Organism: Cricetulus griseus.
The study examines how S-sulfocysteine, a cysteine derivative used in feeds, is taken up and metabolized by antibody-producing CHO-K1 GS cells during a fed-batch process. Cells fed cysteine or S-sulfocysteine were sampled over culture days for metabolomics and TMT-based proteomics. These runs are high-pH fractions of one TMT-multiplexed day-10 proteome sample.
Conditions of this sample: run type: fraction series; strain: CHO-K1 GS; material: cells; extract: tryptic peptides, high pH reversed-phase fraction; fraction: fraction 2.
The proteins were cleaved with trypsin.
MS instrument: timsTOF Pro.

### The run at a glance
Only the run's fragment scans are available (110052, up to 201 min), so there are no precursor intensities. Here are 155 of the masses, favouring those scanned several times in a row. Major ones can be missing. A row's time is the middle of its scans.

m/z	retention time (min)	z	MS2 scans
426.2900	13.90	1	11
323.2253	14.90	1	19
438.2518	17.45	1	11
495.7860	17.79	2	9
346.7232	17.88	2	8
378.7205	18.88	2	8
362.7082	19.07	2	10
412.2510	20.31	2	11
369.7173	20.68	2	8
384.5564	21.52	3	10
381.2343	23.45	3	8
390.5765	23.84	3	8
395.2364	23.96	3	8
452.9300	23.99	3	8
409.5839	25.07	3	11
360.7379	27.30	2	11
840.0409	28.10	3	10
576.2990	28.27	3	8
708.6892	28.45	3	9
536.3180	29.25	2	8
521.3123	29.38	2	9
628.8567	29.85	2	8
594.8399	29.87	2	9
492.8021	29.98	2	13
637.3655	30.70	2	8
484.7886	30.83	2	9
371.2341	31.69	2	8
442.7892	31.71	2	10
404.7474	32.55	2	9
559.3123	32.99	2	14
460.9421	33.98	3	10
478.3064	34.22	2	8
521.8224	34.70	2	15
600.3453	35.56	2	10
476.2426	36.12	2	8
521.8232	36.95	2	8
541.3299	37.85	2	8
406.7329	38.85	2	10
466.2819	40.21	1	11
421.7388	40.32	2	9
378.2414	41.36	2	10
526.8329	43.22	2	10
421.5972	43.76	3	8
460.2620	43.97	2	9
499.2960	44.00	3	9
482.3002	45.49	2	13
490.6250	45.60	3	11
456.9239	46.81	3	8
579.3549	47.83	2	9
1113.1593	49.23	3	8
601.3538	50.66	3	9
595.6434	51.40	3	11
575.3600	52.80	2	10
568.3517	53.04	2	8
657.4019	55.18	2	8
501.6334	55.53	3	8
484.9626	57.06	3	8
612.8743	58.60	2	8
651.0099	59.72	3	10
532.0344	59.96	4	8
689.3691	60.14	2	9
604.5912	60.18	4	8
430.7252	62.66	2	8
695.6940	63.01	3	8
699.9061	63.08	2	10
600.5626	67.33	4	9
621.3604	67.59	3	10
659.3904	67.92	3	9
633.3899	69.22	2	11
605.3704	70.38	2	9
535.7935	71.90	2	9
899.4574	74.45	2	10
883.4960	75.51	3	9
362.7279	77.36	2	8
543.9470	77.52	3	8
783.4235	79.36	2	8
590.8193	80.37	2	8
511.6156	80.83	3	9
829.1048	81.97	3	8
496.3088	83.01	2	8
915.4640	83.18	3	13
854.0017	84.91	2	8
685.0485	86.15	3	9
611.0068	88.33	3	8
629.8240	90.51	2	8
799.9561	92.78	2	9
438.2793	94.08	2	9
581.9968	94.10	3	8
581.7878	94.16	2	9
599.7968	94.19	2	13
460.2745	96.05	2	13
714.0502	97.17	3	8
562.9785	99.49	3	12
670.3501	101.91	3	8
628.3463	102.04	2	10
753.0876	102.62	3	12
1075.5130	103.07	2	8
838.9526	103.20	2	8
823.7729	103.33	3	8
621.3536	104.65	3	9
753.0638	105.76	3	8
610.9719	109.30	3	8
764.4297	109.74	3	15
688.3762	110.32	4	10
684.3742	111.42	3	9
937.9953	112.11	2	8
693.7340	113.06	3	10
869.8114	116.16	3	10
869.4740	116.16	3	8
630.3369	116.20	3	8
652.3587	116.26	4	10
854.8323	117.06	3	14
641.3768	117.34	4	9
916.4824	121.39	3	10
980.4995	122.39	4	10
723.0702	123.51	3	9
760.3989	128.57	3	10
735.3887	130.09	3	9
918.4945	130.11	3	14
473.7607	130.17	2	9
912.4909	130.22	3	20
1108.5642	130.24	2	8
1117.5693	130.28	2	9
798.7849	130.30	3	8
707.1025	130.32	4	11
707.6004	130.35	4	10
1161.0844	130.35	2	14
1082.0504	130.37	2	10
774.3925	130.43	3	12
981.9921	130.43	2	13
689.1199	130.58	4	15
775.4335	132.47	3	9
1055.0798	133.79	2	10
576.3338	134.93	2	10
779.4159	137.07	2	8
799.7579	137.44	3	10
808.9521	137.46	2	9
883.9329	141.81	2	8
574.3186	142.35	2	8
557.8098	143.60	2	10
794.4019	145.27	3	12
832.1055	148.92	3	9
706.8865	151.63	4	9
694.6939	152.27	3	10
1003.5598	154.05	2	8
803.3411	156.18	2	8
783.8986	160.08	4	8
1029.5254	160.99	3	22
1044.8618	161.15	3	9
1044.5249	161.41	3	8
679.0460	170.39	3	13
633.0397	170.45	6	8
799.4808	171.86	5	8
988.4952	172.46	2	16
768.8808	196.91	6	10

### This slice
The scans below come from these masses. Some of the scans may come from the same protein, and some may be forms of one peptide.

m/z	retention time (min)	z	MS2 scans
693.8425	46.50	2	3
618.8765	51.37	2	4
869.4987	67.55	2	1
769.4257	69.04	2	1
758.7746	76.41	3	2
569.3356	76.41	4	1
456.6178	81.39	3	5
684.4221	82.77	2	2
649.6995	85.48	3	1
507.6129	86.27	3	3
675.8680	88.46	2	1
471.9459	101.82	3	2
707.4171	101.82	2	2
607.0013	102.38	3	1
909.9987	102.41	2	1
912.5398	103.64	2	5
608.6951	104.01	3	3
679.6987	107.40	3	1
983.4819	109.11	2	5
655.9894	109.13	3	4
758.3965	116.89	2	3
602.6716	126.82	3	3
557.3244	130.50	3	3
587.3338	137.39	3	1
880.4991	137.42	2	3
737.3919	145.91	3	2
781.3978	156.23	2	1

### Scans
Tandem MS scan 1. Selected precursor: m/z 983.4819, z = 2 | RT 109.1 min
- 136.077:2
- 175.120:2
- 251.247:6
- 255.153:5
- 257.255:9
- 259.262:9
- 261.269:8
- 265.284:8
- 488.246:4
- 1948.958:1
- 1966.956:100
Likeliest peptide: (+304.21)-SC(+57.02)TYTYLLGDPESR, probability 60%
Protein: Persulfide dioxygenase ETHE1, mitochondrial (Ethe1, A0A8C2LC08), if the peptide is right
Peak annotations: 136.08 is immonium Y | 175.12 is y1 | 488.25 is y4

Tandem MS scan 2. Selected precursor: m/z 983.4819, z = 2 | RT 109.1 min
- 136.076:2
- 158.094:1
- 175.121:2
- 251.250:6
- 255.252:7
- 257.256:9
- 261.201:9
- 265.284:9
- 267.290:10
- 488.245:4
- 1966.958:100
Likeliest peptide: (+304.21)-SC(+57.02)TYTYLLGDPESR, probability 60%
Protein: Persulfide dioxygenase ETHE1, mitochondrial (Ethe1, A0A8C2LC08), if the peptide is right
Peak annotations: 136.08 is immonium Y | 158.09 is y1-NH3 | 175.12 is y1 | 488.25 is y4

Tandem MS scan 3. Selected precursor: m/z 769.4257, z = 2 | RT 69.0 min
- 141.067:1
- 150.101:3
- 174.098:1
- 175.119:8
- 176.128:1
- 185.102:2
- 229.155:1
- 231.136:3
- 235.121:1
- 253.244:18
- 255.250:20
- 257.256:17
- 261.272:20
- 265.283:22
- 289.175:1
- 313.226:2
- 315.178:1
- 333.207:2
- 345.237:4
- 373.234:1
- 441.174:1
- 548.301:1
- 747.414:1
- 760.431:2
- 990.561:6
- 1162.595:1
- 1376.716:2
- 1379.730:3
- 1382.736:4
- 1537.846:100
Likeliest peptide: (+304.21)-AGDGTTTATVLAR, probability 70%
Protein: 60 kDa heat shock protein, mitochondrial (HSPD1, P18687), if the peptide is right
Peak annotations: 175.12 is y1 | 548.30 is b3 | 760.43 is p-H2O++ | 990.56 is y10 | 1162.60 is y12 | 1537.85 is p

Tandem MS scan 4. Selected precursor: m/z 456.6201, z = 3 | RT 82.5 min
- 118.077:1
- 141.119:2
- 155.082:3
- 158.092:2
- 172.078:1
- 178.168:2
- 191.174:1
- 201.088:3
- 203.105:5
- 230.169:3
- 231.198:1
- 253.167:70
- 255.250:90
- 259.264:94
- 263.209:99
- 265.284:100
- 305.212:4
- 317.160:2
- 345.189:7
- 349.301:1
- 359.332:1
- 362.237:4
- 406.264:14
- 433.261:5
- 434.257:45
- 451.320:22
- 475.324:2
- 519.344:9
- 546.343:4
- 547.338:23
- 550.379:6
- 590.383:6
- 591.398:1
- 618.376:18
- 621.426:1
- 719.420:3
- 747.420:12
Likeliest peptide: (+304.21)-EIAEAVK(+304.21), probability 60%; (+304.21)-ELAEAVK(+304.21), probability 35%
These differ only by I and L, which have the same mass.
Protein: Methionine synthase (Mtr, G3HWD4)
Peak annotations (first sequence): 305.21 is intact tag | 406.26 is a1 | 434.26 is b1 | 451.32 is y1 | 519.34 is a2 | 547.34 is b2 | 590.38 is a3 | 618.38 is b3 | 621.43 is y3 | 719.42 is a4 | 747.42 is b4

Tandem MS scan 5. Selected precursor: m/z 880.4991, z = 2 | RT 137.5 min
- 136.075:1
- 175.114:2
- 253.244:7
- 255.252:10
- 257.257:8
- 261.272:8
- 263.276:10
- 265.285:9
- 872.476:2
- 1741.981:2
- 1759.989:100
Likeliest peptide: (+304.21)-VDQEIVNIIQER, probability 60%
Protein: NADH dehydrogenase [ubiquinone] 1 beta subcomplex subunit 10 (Ndufb10, G3HBP7), if the peptide is right
Peak annotations: 872.48 is b5-NH3 | 1759.99 is p

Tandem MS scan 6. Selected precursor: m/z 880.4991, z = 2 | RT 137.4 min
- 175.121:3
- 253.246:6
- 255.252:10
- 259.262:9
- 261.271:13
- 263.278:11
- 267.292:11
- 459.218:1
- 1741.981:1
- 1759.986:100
Likeliest peptide: (+304.21)-VDQEIVNIIQER, probability 60%
Protein: NADH dehydrogenase [ubiquinone] 1 beta subcomplex subunit 10 (Ndufb10, G3HBP7), if the peptide is right
Peak annotations: 175.12 is y1 | 1759.99 is p

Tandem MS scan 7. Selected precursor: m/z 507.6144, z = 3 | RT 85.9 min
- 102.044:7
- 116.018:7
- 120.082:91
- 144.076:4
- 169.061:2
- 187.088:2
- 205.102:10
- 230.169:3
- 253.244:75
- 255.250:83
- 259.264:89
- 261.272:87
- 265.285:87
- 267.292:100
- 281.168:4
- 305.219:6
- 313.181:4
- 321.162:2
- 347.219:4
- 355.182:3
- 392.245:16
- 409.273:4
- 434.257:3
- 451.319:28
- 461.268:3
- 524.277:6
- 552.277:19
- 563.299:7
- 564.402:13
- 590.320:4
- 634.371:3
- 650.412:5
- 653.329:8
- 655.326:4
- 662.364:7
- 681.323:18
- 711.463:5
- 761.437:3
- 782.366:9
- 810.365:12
Likeliest peptide: (+304.21)-SC(+57.02)EEFIK(+304.21), probability 99%
Protein: Persulfide dioxygenase ETHE1, mitochondrial (Ethe1, A0A8C2LC08)
Peak annotations: 120.08 is immonium F | 392.25 is b1 | 451.32 is y1 | 524.28 is a2 | 552.28 is b2 | 564.40 is y2 | 653.33 is a3 | 681.32 is b3 | 711.46 is y3 | 782.37 is a4 | 810.37 is b4

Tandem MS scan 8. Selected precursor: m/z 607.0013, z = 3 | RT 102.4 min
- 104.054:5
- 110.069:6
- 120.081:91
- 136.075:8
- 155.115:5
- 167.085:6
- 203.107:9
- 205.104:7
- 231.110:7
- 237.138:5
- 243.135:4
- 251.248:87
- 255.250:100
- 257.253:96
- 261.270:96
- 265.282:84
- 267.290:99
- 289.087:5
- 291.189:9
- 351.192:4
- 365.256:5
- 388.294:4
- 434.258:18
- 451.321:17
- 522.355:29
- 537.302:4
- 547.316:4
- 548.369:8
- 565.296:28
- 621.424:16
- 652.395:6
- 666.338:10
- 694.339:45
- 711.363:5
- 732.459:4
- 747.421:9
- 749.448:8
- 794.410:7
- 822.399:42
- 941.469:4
Likeliest peptide: (+304.21)-EMEQFTQVAK(+304.21), probability 99%
Protein: NADH dehydrogenase [ubiquinone] 1 beta subcomplex subunit 10 (Ndufb10, G3HBP7)
Peak annotations: 104.05 is immonium M | 120.08 is immonium F | 434.26 is b1 | 451.32 is y1 | 522.36 is y2 | 537.30 is a2 | 565.30 is b2 | 621.42 is y3 | 666.34 is a3 | 694.34 is b3 | 732.46 is y4-NH3 | 822.40 is b4

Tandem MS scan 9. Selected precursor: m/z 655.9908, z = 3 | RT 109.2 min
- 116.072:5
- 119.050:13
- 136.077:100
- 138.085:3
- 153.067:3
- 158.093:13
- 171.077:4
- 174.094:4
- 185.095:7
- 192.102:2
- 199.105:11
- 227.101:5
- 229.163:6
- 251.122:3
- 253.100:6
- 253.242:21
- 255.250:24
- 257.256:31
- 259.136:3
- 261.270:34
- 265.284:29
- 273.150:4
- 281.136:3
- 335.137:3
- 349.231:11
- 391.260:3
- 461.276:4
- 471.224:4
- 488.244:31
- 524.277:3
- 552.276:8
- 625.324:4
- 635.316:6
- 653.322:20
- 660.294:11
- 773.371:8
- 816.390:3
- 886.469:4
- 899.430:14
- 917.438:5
Likeliest peptide: (+304.21)-SC(+57.02)TYTYLLGDPESR, probability 99%
Protein: Persulfide dioxygenase ETHE1, mitochondrial (Ethe1, A0A8C2LC08)
Peak annotations: 136.08 is immonium Y | 158.09 is y1-NH3 | 227.10 is int(PE) | 471.22 is y4-NH3 | 488.24 is y4 | 524.28 is a2 | 552.28 is b2 | 625.32 is a3 | 635.32 is b3-H2O | 653.32 is b3 | 660.29 is y6 | 773.37 is y7 | 816.39 is b4 | 886.47 is y8 | 899.43 is b5-H2O | 917.44 is b5

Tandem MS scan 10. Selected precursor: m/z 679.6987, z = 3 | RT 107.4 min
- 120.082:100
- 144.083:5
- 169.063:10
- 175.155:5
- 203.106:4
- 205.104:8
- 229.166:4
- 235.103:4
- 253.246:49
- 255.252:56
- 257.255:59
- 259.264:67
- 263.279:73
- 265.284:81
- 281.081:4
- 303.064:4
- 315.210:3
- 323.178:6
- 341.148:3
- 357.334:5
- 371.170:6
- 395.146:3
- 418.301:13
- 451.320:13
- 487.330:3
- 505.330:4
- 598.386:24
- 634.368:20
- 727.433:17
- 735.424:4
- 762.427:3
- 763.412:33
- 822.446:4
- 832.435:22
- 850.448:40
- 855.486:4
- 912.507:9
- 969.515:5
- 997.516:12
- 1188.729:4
Likeliest peptide: (+304.21)-LSEESFQGQEFK(+304.21), probability 99%
Protein: Methionine synthase (Mtr, G3HWD4)
Peak annotations: 120.08 is immonium F | 418.30 is b1 | 451.32 is y1 | 505.33 is b2 | 598.39 is y2 | 634.37 is b3 | 727.43 is y3 | 735.42 is a4 | 763.41 is b4 | 832.44 is b5-H2O | 850.45 is b5 | 855.49 is y4 | 912.51 is y5 | 969.52 is a6 | 997.52 is b6

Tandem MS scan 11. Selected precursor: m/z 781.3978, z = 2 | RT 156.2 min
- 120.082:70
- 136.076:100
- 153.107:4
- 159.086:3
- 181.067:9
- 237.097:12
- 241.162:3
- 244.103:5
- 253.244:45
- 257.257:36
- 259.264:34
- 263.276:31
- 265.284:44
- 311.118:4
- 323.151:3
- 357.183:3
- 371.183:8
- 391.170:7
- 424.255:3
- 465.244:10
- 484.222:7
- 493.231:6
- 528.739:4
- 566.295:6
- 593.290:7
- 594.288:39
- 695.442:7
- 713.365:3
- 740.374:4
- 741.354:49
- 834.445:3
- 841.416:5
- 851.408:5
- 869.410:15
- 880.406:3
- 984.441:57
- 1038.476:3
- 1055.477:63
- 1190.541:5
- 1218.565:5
Likeliest peptide: (+304.21)-C(+57.02)EFQDAYVLL, probability 99%
Protein: 60 kDa heat shock protein, mitochondrial (HSPD1, P18687)
Peak annotations: 120.08 is immonium F | 136.08 is immonium Y | 465.24 is b1 | 566.30 is a2 | 594.29 is b2 | 713.37 is a3 | 741.35 is b3 | 841.42 is a4 | 851.41 is b4-H2O | 869.41 is b4 | 984.44 is b5 | 1055.48 is b6

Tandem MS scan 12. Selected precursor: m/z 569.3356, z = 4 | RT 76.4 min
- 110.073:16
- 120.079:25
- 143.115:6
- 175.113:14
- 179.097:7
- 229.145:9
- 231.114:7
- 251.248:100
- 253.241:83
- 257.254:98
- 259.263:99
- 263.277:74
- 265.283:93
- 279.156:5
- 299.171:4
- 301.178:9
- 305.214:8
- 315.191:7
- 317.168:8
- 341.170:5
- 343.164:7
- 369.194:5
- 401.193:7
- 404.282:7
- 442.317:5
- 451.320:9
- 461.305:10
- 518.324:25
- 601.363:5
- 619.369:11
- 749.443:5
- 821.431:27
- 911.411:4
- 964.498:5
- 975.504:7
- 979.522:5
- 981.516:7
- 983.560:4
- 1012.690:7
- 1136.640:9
Likeliest peptide: (+304.21)-VGGTSDVEVNEK(+304.21)K(+304.21), probability 90%
Protein: 60 kDa heat shock protein, mitochondrial (HSPD1, P18687)
Peak annotations: 305.21 is intact tag | 404.28 is b1 | 442.32 is y2++ | 451.32 is y1 | 461.31 is b2 | 518.32 is b3 | 601.36 is b4-H2O | 619.37 is b4 | 821.43 is b6

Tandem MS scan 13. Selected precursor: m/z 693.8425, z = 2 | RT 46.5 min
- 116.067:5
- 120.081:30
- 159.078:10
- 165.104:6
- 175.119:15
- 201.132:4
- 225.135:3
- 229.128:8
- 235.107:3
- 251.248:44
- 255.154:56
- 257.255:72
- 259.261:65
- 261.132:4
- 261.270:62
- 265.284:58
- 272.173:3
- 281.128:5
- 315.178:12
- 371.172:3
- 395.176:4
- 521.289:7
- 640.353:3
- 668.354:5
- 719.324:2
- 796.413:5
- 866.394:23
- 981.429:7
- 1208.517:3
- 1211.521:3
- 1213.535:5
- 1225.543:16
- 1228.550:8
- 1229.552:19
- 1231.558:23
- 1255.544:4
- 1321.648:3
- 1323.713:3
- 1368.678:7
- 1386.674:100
Likeliest peptide: (+304.21)-TDFQQGC(+57.02)AR, probability 90%
Protein: Persulfide dioxygenase ETHE1, mitochondrial (Ethe1, A0A8C2LC08)
Peak annotations: 120.08 is immonium F | 175.12 is y1 | 229.13 is y2-NH3 | 521.29 is b2 | 668.35 is b3 | 719.32 is y6 | 796.41 is b4 | 866.39 is y7 | 981.43 is y8 | 1386.67 is p

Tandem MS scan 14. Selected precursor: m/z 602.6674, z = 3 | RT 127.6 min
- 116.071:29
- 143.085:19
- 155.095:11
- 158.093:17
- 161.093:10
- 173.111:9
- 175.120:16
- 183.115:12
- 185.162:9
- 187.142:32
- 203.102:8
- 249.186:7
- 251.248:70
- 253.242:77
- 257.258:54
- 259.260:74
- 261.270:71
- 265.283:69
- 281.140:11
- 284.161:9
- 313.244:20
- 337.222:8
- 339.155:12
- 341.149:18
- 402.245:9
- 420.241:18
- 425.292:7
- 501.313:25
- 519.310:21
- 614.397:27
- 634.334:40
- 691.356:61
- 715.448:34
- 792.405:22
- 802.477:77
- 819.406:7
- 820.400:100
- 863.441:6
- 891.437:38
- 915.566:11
Likeliest peptide: (+304.21)-DVDGEALSTLVLNR, probability 99%
Protein: 60 kDa heat shock protein, mitochondrial (HSPD1, P18687)
Peak annotations: 158.09 is y1-NH3 | 175.12 is y1 | 402.25 is y3 | 420.24 is b1 | 501.31 is y4 | 519.31 is b2 | 614.40 is y5 | 634.33 is b3 | 691.36 is b4 | 715.45 is y6 | 792.41 is a5 | 802.48 is y7 | 820.40 is b5 | 863.44 is a6 | 891.44 is b6 | 915.57 is y8

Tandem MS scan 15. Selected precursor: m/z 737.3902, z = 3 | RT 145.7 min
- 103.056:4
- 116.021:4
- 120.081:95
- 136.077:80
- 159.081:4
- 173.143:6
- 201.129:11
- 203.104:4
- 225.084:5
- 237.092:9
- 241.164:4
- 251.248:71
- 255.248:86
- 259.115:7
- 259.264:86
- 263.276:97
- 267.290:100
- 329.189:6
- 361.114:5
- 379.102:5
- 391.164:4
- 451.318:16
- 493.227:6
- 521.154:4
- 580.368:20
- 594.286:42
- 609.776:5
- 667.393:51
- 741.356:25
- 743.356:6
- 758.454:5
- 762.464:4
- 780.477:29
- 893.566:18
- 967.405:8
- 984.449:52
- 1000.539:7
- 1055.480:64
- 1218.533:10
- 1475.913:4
Compared with scan 11, the neutral mass is about 648.37 Da heavier. Recurring here: that scan's b2, b3, b5 and b6.
Likeliest peptide: (+304.21)-C(+57.02)EFQDAYVLLSEK(+304.21), probability 99%
Protein: 60 kDa heat shock protein, mitochondrial (HSPD1, P18687)
Peak annotations: 120.08 is immonium F | 136.08 is immonium Y | 391.16 is int(FQD) | 451.32 is y1 | 580.37 is y2 | 594.29 is b2 | 667.39 is y3 | 741.36 is b3 | 762.46 is y4-H2O | 780.48 is y4 | 893.57 is y5 | 967.41 is b5-NH3 | 984.45 is b5 | 1055.48 is b6 | 1218.53 is b7

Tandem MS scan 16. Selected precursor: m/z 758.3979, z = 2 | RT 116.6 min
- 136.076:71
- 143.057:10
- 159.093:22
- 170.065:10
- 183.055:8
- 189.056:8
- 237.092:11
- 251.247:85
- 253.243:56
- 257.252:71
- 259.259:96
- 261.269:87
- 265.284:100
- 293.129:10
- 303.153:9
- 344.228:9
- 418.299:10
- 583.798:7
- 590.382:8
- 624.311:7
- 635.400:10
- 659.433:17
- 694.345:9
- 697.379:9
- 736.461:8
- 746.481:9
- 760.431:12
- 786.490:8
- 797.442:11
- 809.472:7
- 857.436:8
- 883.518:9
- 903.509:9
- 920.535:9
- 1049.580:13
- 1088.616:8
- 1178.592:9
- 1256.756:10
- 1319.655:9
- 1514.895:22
Likeliest peptide: (+304.21)-ILQSSSEIGYD, probability 60%
Protein: 60 kDa heat shock protein, mitochondrial (HSPD1, P18687), if the peptide is right
Peak annotations: 136.08 is immonium Y | 418.30 is b1 | 659.43 is b3 | 746.48 is b4 | 903.51 is b6-NH3 | 920.54 is b6 | 1049.58 is b7

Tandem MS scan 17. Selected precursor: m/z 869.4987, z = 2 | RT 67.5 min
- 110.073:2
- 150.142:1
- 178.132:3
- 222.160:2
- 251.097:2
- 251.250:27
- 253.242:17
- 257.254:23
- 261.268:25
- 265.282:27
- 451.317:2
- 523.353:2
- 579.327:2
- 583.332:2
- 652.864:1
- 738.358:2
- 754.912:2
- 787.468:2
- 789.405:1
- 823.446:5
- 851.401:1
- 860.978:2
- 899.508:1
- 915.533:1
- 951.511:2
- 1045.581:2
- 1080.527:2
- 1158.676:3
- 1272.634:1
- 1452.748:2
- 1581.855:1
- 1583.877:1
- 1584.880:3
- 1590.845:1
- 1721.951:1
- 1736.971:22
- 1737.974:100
Likeliest peptide: (+304.21)-EFIEQQHAK(+304.21), probability 90%
Protein: NADH dehydrogenase [ubiquinone] 1 beta subcomplex subunit 10 (Ndufb10, G3HBP7)
Peak annotations: 110.07 is immonium H | 451.32 is y1 | 579.33 is y7++ | 652.86 is y8++ | 787.47 is y4 | 823.45 is b4 | 860.98 is p-NH3++ | 915.53 is y5 | 951.51 is b5 | 1737.97 is p

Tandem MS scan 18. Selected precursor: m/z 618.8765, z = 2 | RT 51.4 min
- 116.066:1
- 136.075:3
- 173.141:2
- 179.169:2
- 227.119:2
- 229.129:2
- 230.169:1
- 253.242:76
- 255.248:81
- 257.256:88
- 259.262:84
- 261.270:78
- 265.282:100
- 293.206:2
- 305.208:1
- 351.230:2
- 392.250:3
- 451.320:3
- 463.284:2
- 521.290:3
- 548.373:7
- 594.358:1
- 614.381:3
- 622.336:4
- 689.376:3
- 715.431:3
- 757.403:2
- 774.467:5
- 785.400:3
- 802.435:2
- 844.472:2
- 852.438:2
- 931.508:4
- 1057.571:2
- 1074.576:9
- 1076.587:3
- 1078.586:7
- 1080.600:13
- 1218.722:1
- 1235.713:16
Likeliest peptide: unidentified

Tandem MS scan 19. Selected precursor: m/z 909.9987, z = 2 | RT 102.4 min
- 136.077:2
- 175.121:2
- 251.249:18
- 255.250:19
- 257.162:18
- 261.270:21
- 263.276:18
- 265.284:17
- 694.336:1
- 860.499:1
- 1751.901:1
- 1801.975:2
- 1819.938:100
Likeliest peptide: (+304.21)-EMEQFTQVAK(+304.21), probability 60%
Protein: NADH dehydrogenase [ubiquinone] 1 beta subcomplex subunit 10 (Ndufb10, G3HBP7), if the peptide is right
Peak annotations: 694.34 is b3

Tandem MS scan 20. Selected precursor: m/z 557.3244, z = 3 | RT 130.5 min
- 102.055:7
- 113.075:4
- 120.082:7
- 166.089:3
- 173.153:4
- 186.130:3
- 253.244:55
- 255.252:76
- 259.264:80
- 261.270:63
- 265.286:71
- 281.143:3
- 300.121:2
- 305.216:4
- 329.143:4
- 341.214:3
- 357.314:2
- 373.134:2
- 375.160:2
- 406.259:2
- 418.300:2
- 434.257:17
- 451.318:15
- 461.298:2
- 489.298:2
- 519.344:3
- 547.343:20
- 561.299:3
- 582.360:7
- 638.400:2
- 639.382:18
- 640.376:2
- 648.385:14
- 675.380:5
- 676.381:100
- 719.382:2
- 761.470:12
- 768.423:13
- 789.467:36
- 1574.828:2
Likeliest peptide: (+304.21)-ELEIIEGMK(+304.21), probability 99%
Protein: 60 kDa heat shock protein, mitochondrial (HSPD1, P18687)
Peak annotations: 102.06 is immonium E | 305.22 is intact tag | 406.26 is a1 | 434.26 is b1 | 451.32 is y1 | 519.34 is a2 | 547.34 is b2 | 582.36 is y2 | 639.38 is y3 | 648.39 is a3 | 676.38 is b3 | 761.47 is a4 | 768.42 is y4 | 789.47 is b4

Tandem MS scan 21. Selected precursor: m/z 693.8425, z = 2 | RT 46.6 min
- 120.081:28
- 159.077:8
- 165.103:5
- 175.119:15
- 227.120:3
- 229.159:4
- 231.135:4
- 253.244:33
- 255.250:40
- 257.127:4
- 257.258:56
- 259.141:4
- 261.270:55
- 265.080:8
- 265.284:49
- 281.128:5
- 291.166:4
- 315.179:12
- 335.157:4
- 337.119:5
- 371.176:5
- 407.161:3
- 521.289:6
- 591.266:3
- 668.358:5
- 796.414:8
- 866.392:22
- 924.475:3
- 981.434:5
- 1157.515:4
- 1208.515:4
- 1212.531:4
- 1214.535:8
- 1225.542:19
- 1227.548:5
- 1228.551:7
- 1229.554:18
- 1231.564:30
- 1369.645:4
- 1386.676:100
The same precursor as scan 13 and at about the same time. Recurring here: that scan's b2, b3, b4, y1 and y7.
Likeliest peptide: (+304.21)-TDFQQGC(+57.02)AR, probability 99%
Protein: Persulfide dioxygenase ETHE1, mitochondrial (Ethe1, A0A8C2LC08)
Peak annotations: 120.08 is immonium F | 175.12 is y1 | 521.29 is b2 | 591.27 is y5 | 668.36 is b3 | 796.41 is b4 | 866.39 is y7 | 924.48 is b5 | 1386.68 is p

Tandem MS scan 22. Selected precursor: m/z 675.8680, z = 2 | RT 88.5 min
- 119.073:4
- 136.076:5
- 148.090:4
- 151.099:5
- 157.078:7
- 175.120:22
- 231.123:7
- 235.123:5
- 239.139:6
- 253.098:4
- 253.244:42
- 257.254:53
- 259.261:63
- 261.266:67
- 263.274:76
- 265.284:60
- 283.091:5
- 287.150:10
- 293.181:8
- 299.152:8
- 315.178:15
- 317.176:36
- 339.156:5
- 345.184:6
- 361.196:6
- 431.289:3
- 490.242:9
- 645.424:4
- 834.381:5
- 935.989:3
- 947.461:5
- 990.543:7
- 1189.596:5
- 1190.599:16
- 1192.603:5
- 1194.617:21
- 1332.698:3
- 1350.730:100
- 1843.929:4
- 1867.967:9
Likeliest peptide: (+304.21)-VIQTDEWR, probability 90%
Protein: Methionine synthase (Mtr, G3HWD4)
Peak annotations: 175.12 is y1 | 361.20 is y2 | 490.24 is y3 | 645.42 is b3 | 834.38 is y6 | 947.46 is y7 | 990.54 is b6 | 1350.73 is p

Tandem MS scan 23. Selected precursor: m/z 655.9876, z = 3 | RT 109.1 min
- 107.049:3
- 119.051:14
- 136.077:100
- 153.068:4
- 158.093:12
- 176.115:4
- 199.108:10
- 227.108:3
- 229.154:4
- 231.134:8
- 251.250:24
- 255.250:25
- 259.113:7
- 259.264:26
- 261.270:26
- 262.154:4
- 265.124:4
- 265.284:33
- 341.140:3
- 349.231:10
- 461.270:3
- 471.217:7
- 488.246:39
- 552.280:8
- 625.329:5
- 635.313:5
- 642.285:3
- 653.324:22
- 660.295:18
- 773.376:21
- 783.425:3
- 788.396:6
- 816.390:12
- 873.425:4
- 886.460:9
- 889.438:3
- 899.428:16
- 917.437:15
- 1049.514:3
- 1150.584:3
Same precursor as scan 9 and at about the same time. Shared peaks include that scan's b2, b3, b4, b5, y4, y6, y7 and y8.
Likeliest peptide: (+304.21)-SC(+57.02)TYTYLLGDPESR, probability 99%
Protein: Persulfide dioxygenase ETHE1, mitochondrial (Ethe1, A0A8C2LC08)
Peak annotations: 136.08 is immonium Y | 158.09 is y1-NH3 | 262.15 is y2 | 471.22 is y4-NH3 | 488.25 is y4 | 552.28 is b2 | 625.33 is a3 | 635.31 is b3-H2O | 642.29 is y6-H2O | 653.32 is b3 | 660.30 is y6 | 773.38 is y7 | 788.40 is a4 | 816.39 is b4 | 886.46 is y8 | 889.44 is a5 | 899.43 is b5-H2O | 917.44 is b5 | 1049.51 is y9 | 1150.58 is y10

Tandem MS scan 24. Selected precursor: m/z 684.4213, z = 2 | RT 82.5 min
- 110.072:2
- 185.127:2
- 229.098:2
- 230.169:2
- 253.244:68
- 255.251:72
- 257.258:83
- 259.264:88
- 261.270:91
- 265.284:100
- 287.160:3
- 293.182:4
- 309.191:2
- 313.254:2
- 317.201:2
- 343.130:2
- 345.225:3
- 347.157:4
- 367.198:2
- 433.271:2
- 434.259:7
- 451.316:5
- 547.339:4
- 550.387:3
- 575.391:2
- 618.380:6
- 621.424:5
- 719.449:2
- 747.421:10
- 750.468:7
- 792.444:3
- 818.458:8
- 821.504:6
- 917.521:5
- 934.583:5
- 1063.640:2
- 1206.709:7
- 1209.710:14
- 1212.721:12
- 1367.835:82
Likeliest peptide: (+304.21)-EIAEAVK(+304.21), probability 55%; (+304.21)-ELAEAVK(+304.21), probability 35%
These differ only by I and L, which have the same mass.
Protein: Methionine synthase (Mtr, G3HWD4)
Peak annotations (first sequence): 434.26 is b1 | 451.32 is y1 | 547.34 is b2 | 550.39 is y2 | 618.38 is b3 | 621.42 is y3 | 747.42 is b4 | 750.47 is y4 | 818.46 is b5 | 821.50 is y5 | 917.52 is b6 | 934.58 is y6 | 1367.84 is p

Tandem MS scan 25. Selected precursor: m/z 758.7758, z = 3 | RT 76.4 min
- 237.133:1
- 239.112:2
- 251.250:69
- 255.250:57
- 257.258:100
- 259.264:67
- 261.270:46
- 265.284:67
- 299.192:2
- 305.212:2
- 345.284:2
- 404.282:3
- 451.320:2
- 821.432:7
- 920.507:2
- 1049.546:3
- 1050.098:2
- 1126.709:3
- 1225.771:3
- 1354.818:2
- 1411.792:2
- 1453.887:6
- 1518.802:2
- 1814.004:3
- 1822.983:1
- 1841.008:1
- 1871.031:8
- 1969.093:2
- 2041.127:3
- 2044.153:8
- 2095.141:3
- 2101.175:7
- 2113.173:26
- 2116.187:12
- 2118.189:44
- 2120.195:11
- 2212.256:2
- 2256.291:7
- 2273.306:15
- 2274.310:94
Same neutral mass as scan 12, in a different charge state and at about the same time. Recurring here: scan 12's b1, b6 and y1.
Likeliest peptide: (+304.21)-VGGTSDVEVNEK(+304.21)K(+304.21), probability 90%
Protein: 60 kDa heat shock protein, mitochondrial (HSPD1, P18687)
Peak annotations: 305.21 is intact tag | 404.28 is b1 | 451.32 is y1 | 821.43 is b6 | 920.51 is b7 | 1049.55 is b8 | 1126.71 is y4 | 1225.77 is y5 | 1354.82 is y6 | 1453.89 is y7 | 1814.00 is y11 | 1871.03 is y12 | 2274.31 is p

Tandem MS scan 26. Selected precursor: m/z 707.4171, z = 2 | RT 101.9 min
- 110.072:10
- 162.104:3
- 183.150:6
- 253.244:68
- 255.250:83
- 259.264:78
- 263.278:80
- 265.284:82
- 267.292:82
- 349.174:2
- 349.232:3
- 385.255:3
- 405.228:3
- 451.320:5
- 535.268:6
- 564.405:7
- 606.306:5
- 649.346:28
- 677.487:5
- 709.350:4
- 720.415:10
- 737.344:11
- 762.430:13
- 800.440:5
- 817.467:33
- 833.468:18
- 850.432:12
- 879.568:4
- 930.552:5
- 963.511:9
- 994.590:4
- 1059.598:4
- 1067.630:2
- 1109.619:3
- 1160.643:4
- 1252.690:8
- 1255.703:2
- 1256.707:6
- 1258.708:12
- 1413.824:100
Likeliest peptide: (+304.21)-DDAMLLK(+304.21), probability 90%
Protein: 60 kDa heat shock protein, mitochondrial (HSPD1, P18687)
Peak annotations: 451.32 is y1 | 535.27 is b2 | 564.41 is y2 | 606.31 is b3 | 677.49 is y3 | 709.35 is a4 | 737.34 is b4 | 850.43 is b5 | 879.57 is y5 | 963.51 is b6 | 994.59 is y6 | 1413.82 is p

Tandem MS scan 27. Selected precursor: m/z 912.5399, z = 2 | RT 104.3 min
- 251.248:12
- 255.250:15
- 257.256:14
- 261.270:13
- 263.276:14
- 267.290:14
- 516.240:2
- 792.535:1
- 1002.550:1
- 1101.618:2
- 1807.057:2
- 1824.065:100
Likeliest peptide: (+304.21)-NAGVEGSLIVEK(+304.21), probability 60%
Protein: 60 kDa heat shock protein, mitochondrial (HSPD1, P18687), if the peptide is right
Peak annotations: 1824.07 is p

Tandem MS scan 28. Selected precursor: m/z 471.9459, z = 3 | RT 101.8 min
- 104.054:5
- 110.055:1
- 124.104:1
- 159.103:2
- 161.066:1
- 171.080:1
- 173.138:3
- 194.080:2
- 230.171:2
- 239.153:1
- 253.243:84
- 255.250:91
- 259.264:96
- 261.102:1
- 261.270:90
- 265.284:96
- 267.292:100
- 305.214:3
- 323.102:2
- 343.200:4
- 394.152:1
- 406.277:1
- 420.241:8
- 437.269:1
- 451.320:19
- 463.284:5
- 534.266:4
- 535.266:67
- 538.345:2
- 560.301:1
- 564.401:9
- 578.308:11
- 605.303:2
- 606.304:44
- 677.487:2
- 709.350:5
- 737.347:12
The same neutral mass as scan 26, in a different charge state and at about the same time. Shared peaks include that scan's b2, b3, b4, y1, y2 and y3.
Likeliest peptide: (+304.21)-DDAMLLK(+304.21), probability 99%
Protein: 60 kDa heat shock protein, mitochondrial (HSPD1, P18687)
Peak annotations: 104.05 is immonium M | 305.21 is intact tag | 420.24 is b1 | 451.32 is y1 | 535.27 is b2 | 564.40 is y2 | 578.31 is a3 | 606.30 is b3 | 677.49 is y3 | 709.35 is a4 | 737.35 is b4

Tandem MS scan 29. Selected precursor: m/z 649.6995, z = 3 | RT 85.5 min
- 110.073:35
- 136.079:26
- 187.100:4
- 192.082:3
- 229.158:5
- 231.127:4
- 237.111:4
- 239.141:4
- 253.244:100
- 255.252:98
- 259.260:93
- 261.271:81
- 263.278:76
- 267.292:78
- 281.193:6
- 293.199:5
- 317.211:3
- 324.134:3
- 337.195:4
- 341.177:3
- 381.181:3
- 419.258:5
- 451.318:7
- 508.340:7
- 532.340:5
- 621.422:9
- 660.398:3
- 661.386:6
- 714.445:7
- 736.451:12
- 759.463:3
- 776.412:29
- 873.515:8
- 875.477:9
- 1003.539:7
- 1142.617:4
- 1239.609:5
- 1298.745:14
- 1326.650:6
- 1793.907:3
Likeliest peptide: (+304.21)-NLEDVQAHDLGK(+304.21), probability 99%
Protein: 60 kDa heat shock protein, mitochondrial (HSPD1, P18687)
Peak annotations: 110.07 is immonium H | 419.26 is b1 | 451.32 is y1 | 508.34 is y2 | 532.34 is b2 | 621.42 is y3 | 661.39 is b3 | 736.45 is y4 | 776.41 is b4 | 873.52 is y5 | 875.48 is b5 | 1003.54 is b6 | 1326.65 is b9

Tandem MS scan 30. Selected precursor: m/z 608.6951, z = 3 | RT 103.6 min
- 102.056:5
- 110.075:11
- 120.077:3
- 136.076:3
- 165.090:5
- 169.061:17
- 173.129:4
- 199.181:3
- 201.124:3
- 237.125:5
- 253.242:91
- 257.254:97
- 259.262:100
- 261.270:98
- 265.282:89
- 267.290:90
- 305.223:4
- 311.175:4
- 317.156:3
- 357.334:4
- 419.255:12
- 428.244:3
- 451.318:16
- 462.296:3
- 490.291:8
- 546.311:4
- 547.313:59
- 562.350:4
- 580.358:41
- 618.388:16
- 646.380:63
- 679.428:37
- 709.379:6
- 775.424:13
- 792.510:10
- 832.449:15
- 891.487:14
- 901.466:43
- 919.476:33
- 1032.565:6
Likeliest peptide: (+304.21)-NAGVEGSLIVEK(+304.21), probability 99%
Protein: 60 kDa heat shock protein, mitochondrial (HSPD1, P18687)
Peak annotations: 102.06 is immonium E | 419.26 is b1 | 451.32 is y1 | 462.30 is a2 | 490.29 is b2 | 547.31 is b3 | 562.35 is y2-H2O | 580.36 is y2 | 618.39 is a4 | 646.38 is b4 | 679.43 is y3 | 775.42 is b5 | 792.51 is y4 | 832.45 is b6 | 891.49 is a7 | 901.47 is b7-H2O | 919.48 is b7 | 1032.57 is b8

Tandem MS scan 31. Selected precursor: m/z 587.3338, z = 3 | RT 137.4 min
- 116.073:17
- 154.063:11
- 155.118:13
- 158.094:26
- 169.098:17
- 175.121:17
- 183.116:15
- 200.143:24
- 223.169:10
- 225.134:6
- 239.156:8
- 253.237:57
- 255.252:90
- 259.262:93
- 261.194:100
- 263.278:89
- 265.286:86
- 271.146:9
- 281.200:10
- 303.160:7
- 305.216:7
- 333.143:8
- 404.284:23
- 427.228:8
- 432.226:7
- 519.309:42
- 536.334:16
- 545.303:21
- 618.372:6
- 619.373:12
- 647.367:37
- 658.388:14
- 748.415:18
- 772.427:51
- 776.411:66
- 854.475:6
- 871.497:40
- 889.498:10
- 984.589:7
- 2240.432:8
Likeliest peptide: (+304.21)-VDQEIVNIIQER, probability 99%
Protein: NADH dehydrogenase [ubiquinone] 1 beta subcomplex subunit 10 (Ndufb10, G3HBP7)
Peak annotations: 158.09 is y1-NH3 | 175.12 is y1 | 305.22 is intact tag | 404.28 is b1 | 432.23 is y3 | 519.31 is b2 | 545.30 is y4 | 619.37 is a3 | 647.37 is b3 | 658.39 is y5 | 748.42 is a4 | 772.43 is y6 | 776.41 is b4 | 854.48 is y7-NH3 | 871.50 is y7 | 889.50 is b5 | 984.59 is y8

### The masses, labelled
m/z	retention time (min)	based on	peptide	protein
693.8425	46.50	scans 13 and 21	(+304.21)-TDFQQGC(+57.02)AR	Ethe1
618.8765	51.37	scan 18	unknown	-
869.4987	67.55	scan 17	(+304.21)-EFIEQQHAK(+304.21)	Ndufb10
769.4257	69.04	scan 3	(+304.21)-AGDGTTTATVLAR (uncertain)	HSPD1, if the peptide is right
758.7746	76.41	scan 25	(+304.21)-VGGTSDVEVNEK(+304.21)K(+304.21)	HSPD1
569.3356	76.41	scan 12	(+304.21)-VGGTSDVEVNEK(+304.21)K(+304.21)	HSPD1
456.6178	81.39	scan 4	(+304.21)-EIAEAVK(+304.21) (I or L uncertain)	Mtr
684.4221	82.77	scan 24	(+304.21)-EIAEAVK(+304.21) (I or L uncertain)	Mtr
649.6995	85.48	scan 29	(+304.21)-NLEDVQAHDLGK(+304.21)	HSPD1
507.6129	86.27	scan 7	(+304.21)-SC(+57.02)EEFIK(+304.21)	Ethe1
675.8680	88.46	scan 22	(+304.21)-VIQTDEWR	Mtr
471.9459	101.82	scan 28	(+304.21)-DDAMLLK(+304.21)	HSPD1
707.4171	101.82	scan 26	(+304.21)-DDAMLLK(+304.21)	HSPD1
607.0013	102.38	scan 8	(+304.21)-EMEQFTQVAK(+304.21)	Ndufb10
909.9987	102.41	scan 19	(+304.21)-EMEQFTQVAK(+304.21) (uncertain)	Ndufb10, if the peptide is right
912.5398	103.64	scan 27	(+304.21)-NAGVEGSLIVEK(+304.21) (uncertain)	HSPD1, if the peptide is right
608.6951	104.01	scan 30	(+304.21)-NAGVEGSLIVEK(+304.21)	HSPD1
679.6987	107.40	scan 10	(+304.21)-LSEESFQGQEFK(+304.21)	Mtr
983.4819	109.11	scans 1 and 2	(+304.21)-SC(+57.02)TYTYLLGDPESR (uncertain)	Ethe1, if the peptide is right
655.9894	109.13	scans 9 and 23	(+304.21)-SC(+57.02)TYTYLLGDPESR	Ethe1
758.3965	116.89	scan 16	(+304.21)-ILQSSSEIGYD (uncertain)	HSPD1, if the peptide is right
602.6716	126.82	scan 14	(+304.21)-DVDGEALSTLVLNR	HSPD1
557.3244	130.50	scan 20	(+304.21)-ELEIIEGMK(+304.21)	HSPD1
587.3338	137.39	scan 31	(+304.21)-VDQEIVNIIQER	Ndufb10
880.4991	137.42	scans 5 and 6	(+304.21)-VDQEIVNIIQER (uncertain)	Ndufb10, if the peptide is right
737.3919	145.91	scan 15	(+304.21)-C(+57.02)EFQDAYVLLSEK(+304.21)	HSPD1
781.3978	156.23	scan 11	(+304.21)-C(+57.02)EFQDAYVLL	HSPD1

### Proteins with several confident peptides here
- Scans 4, 10, 22 and 24: 3 peptides of Methionine synthase (Mtr, G3HWD4). These scans cover residues 33-44, 321-327 and 648-655 of its 1253 residues.
- Scans 7, 9, 13, 21 and 23: 3 peptides of Persulfide dioxygenase ETHE1, mitochondrial (Ethe1, A0A8C2LC08). These scans cover residues 33-46, 164-172 and 218-224 of its 254 residues. Scans 1 and 2 may belong here too.
- Scans 8, 17 and 31: 3 peptides of NADH dehydrogenase [ubiquinone] 1 beta subcomplex subunit 10 (Ndufb10, G3HBP7). These scans cover residues 50-58, 98-109 and 128-137 of its 176 residues. Scans 5, 6 and 19 may belong here too.
- Scans 11, 12, 14, 15, 20, 25, 26, 28, 29 and 30: 8 peptides of 60 kDa heat shock protein, mitochondrial (HSPD1, P18687). These scans cover residues 210-218, 237-249, 277-290, 333-344, 353-359, 406-418 and 482-493 of its 573 residues. Scans 3, 16 and 27 may belong here too.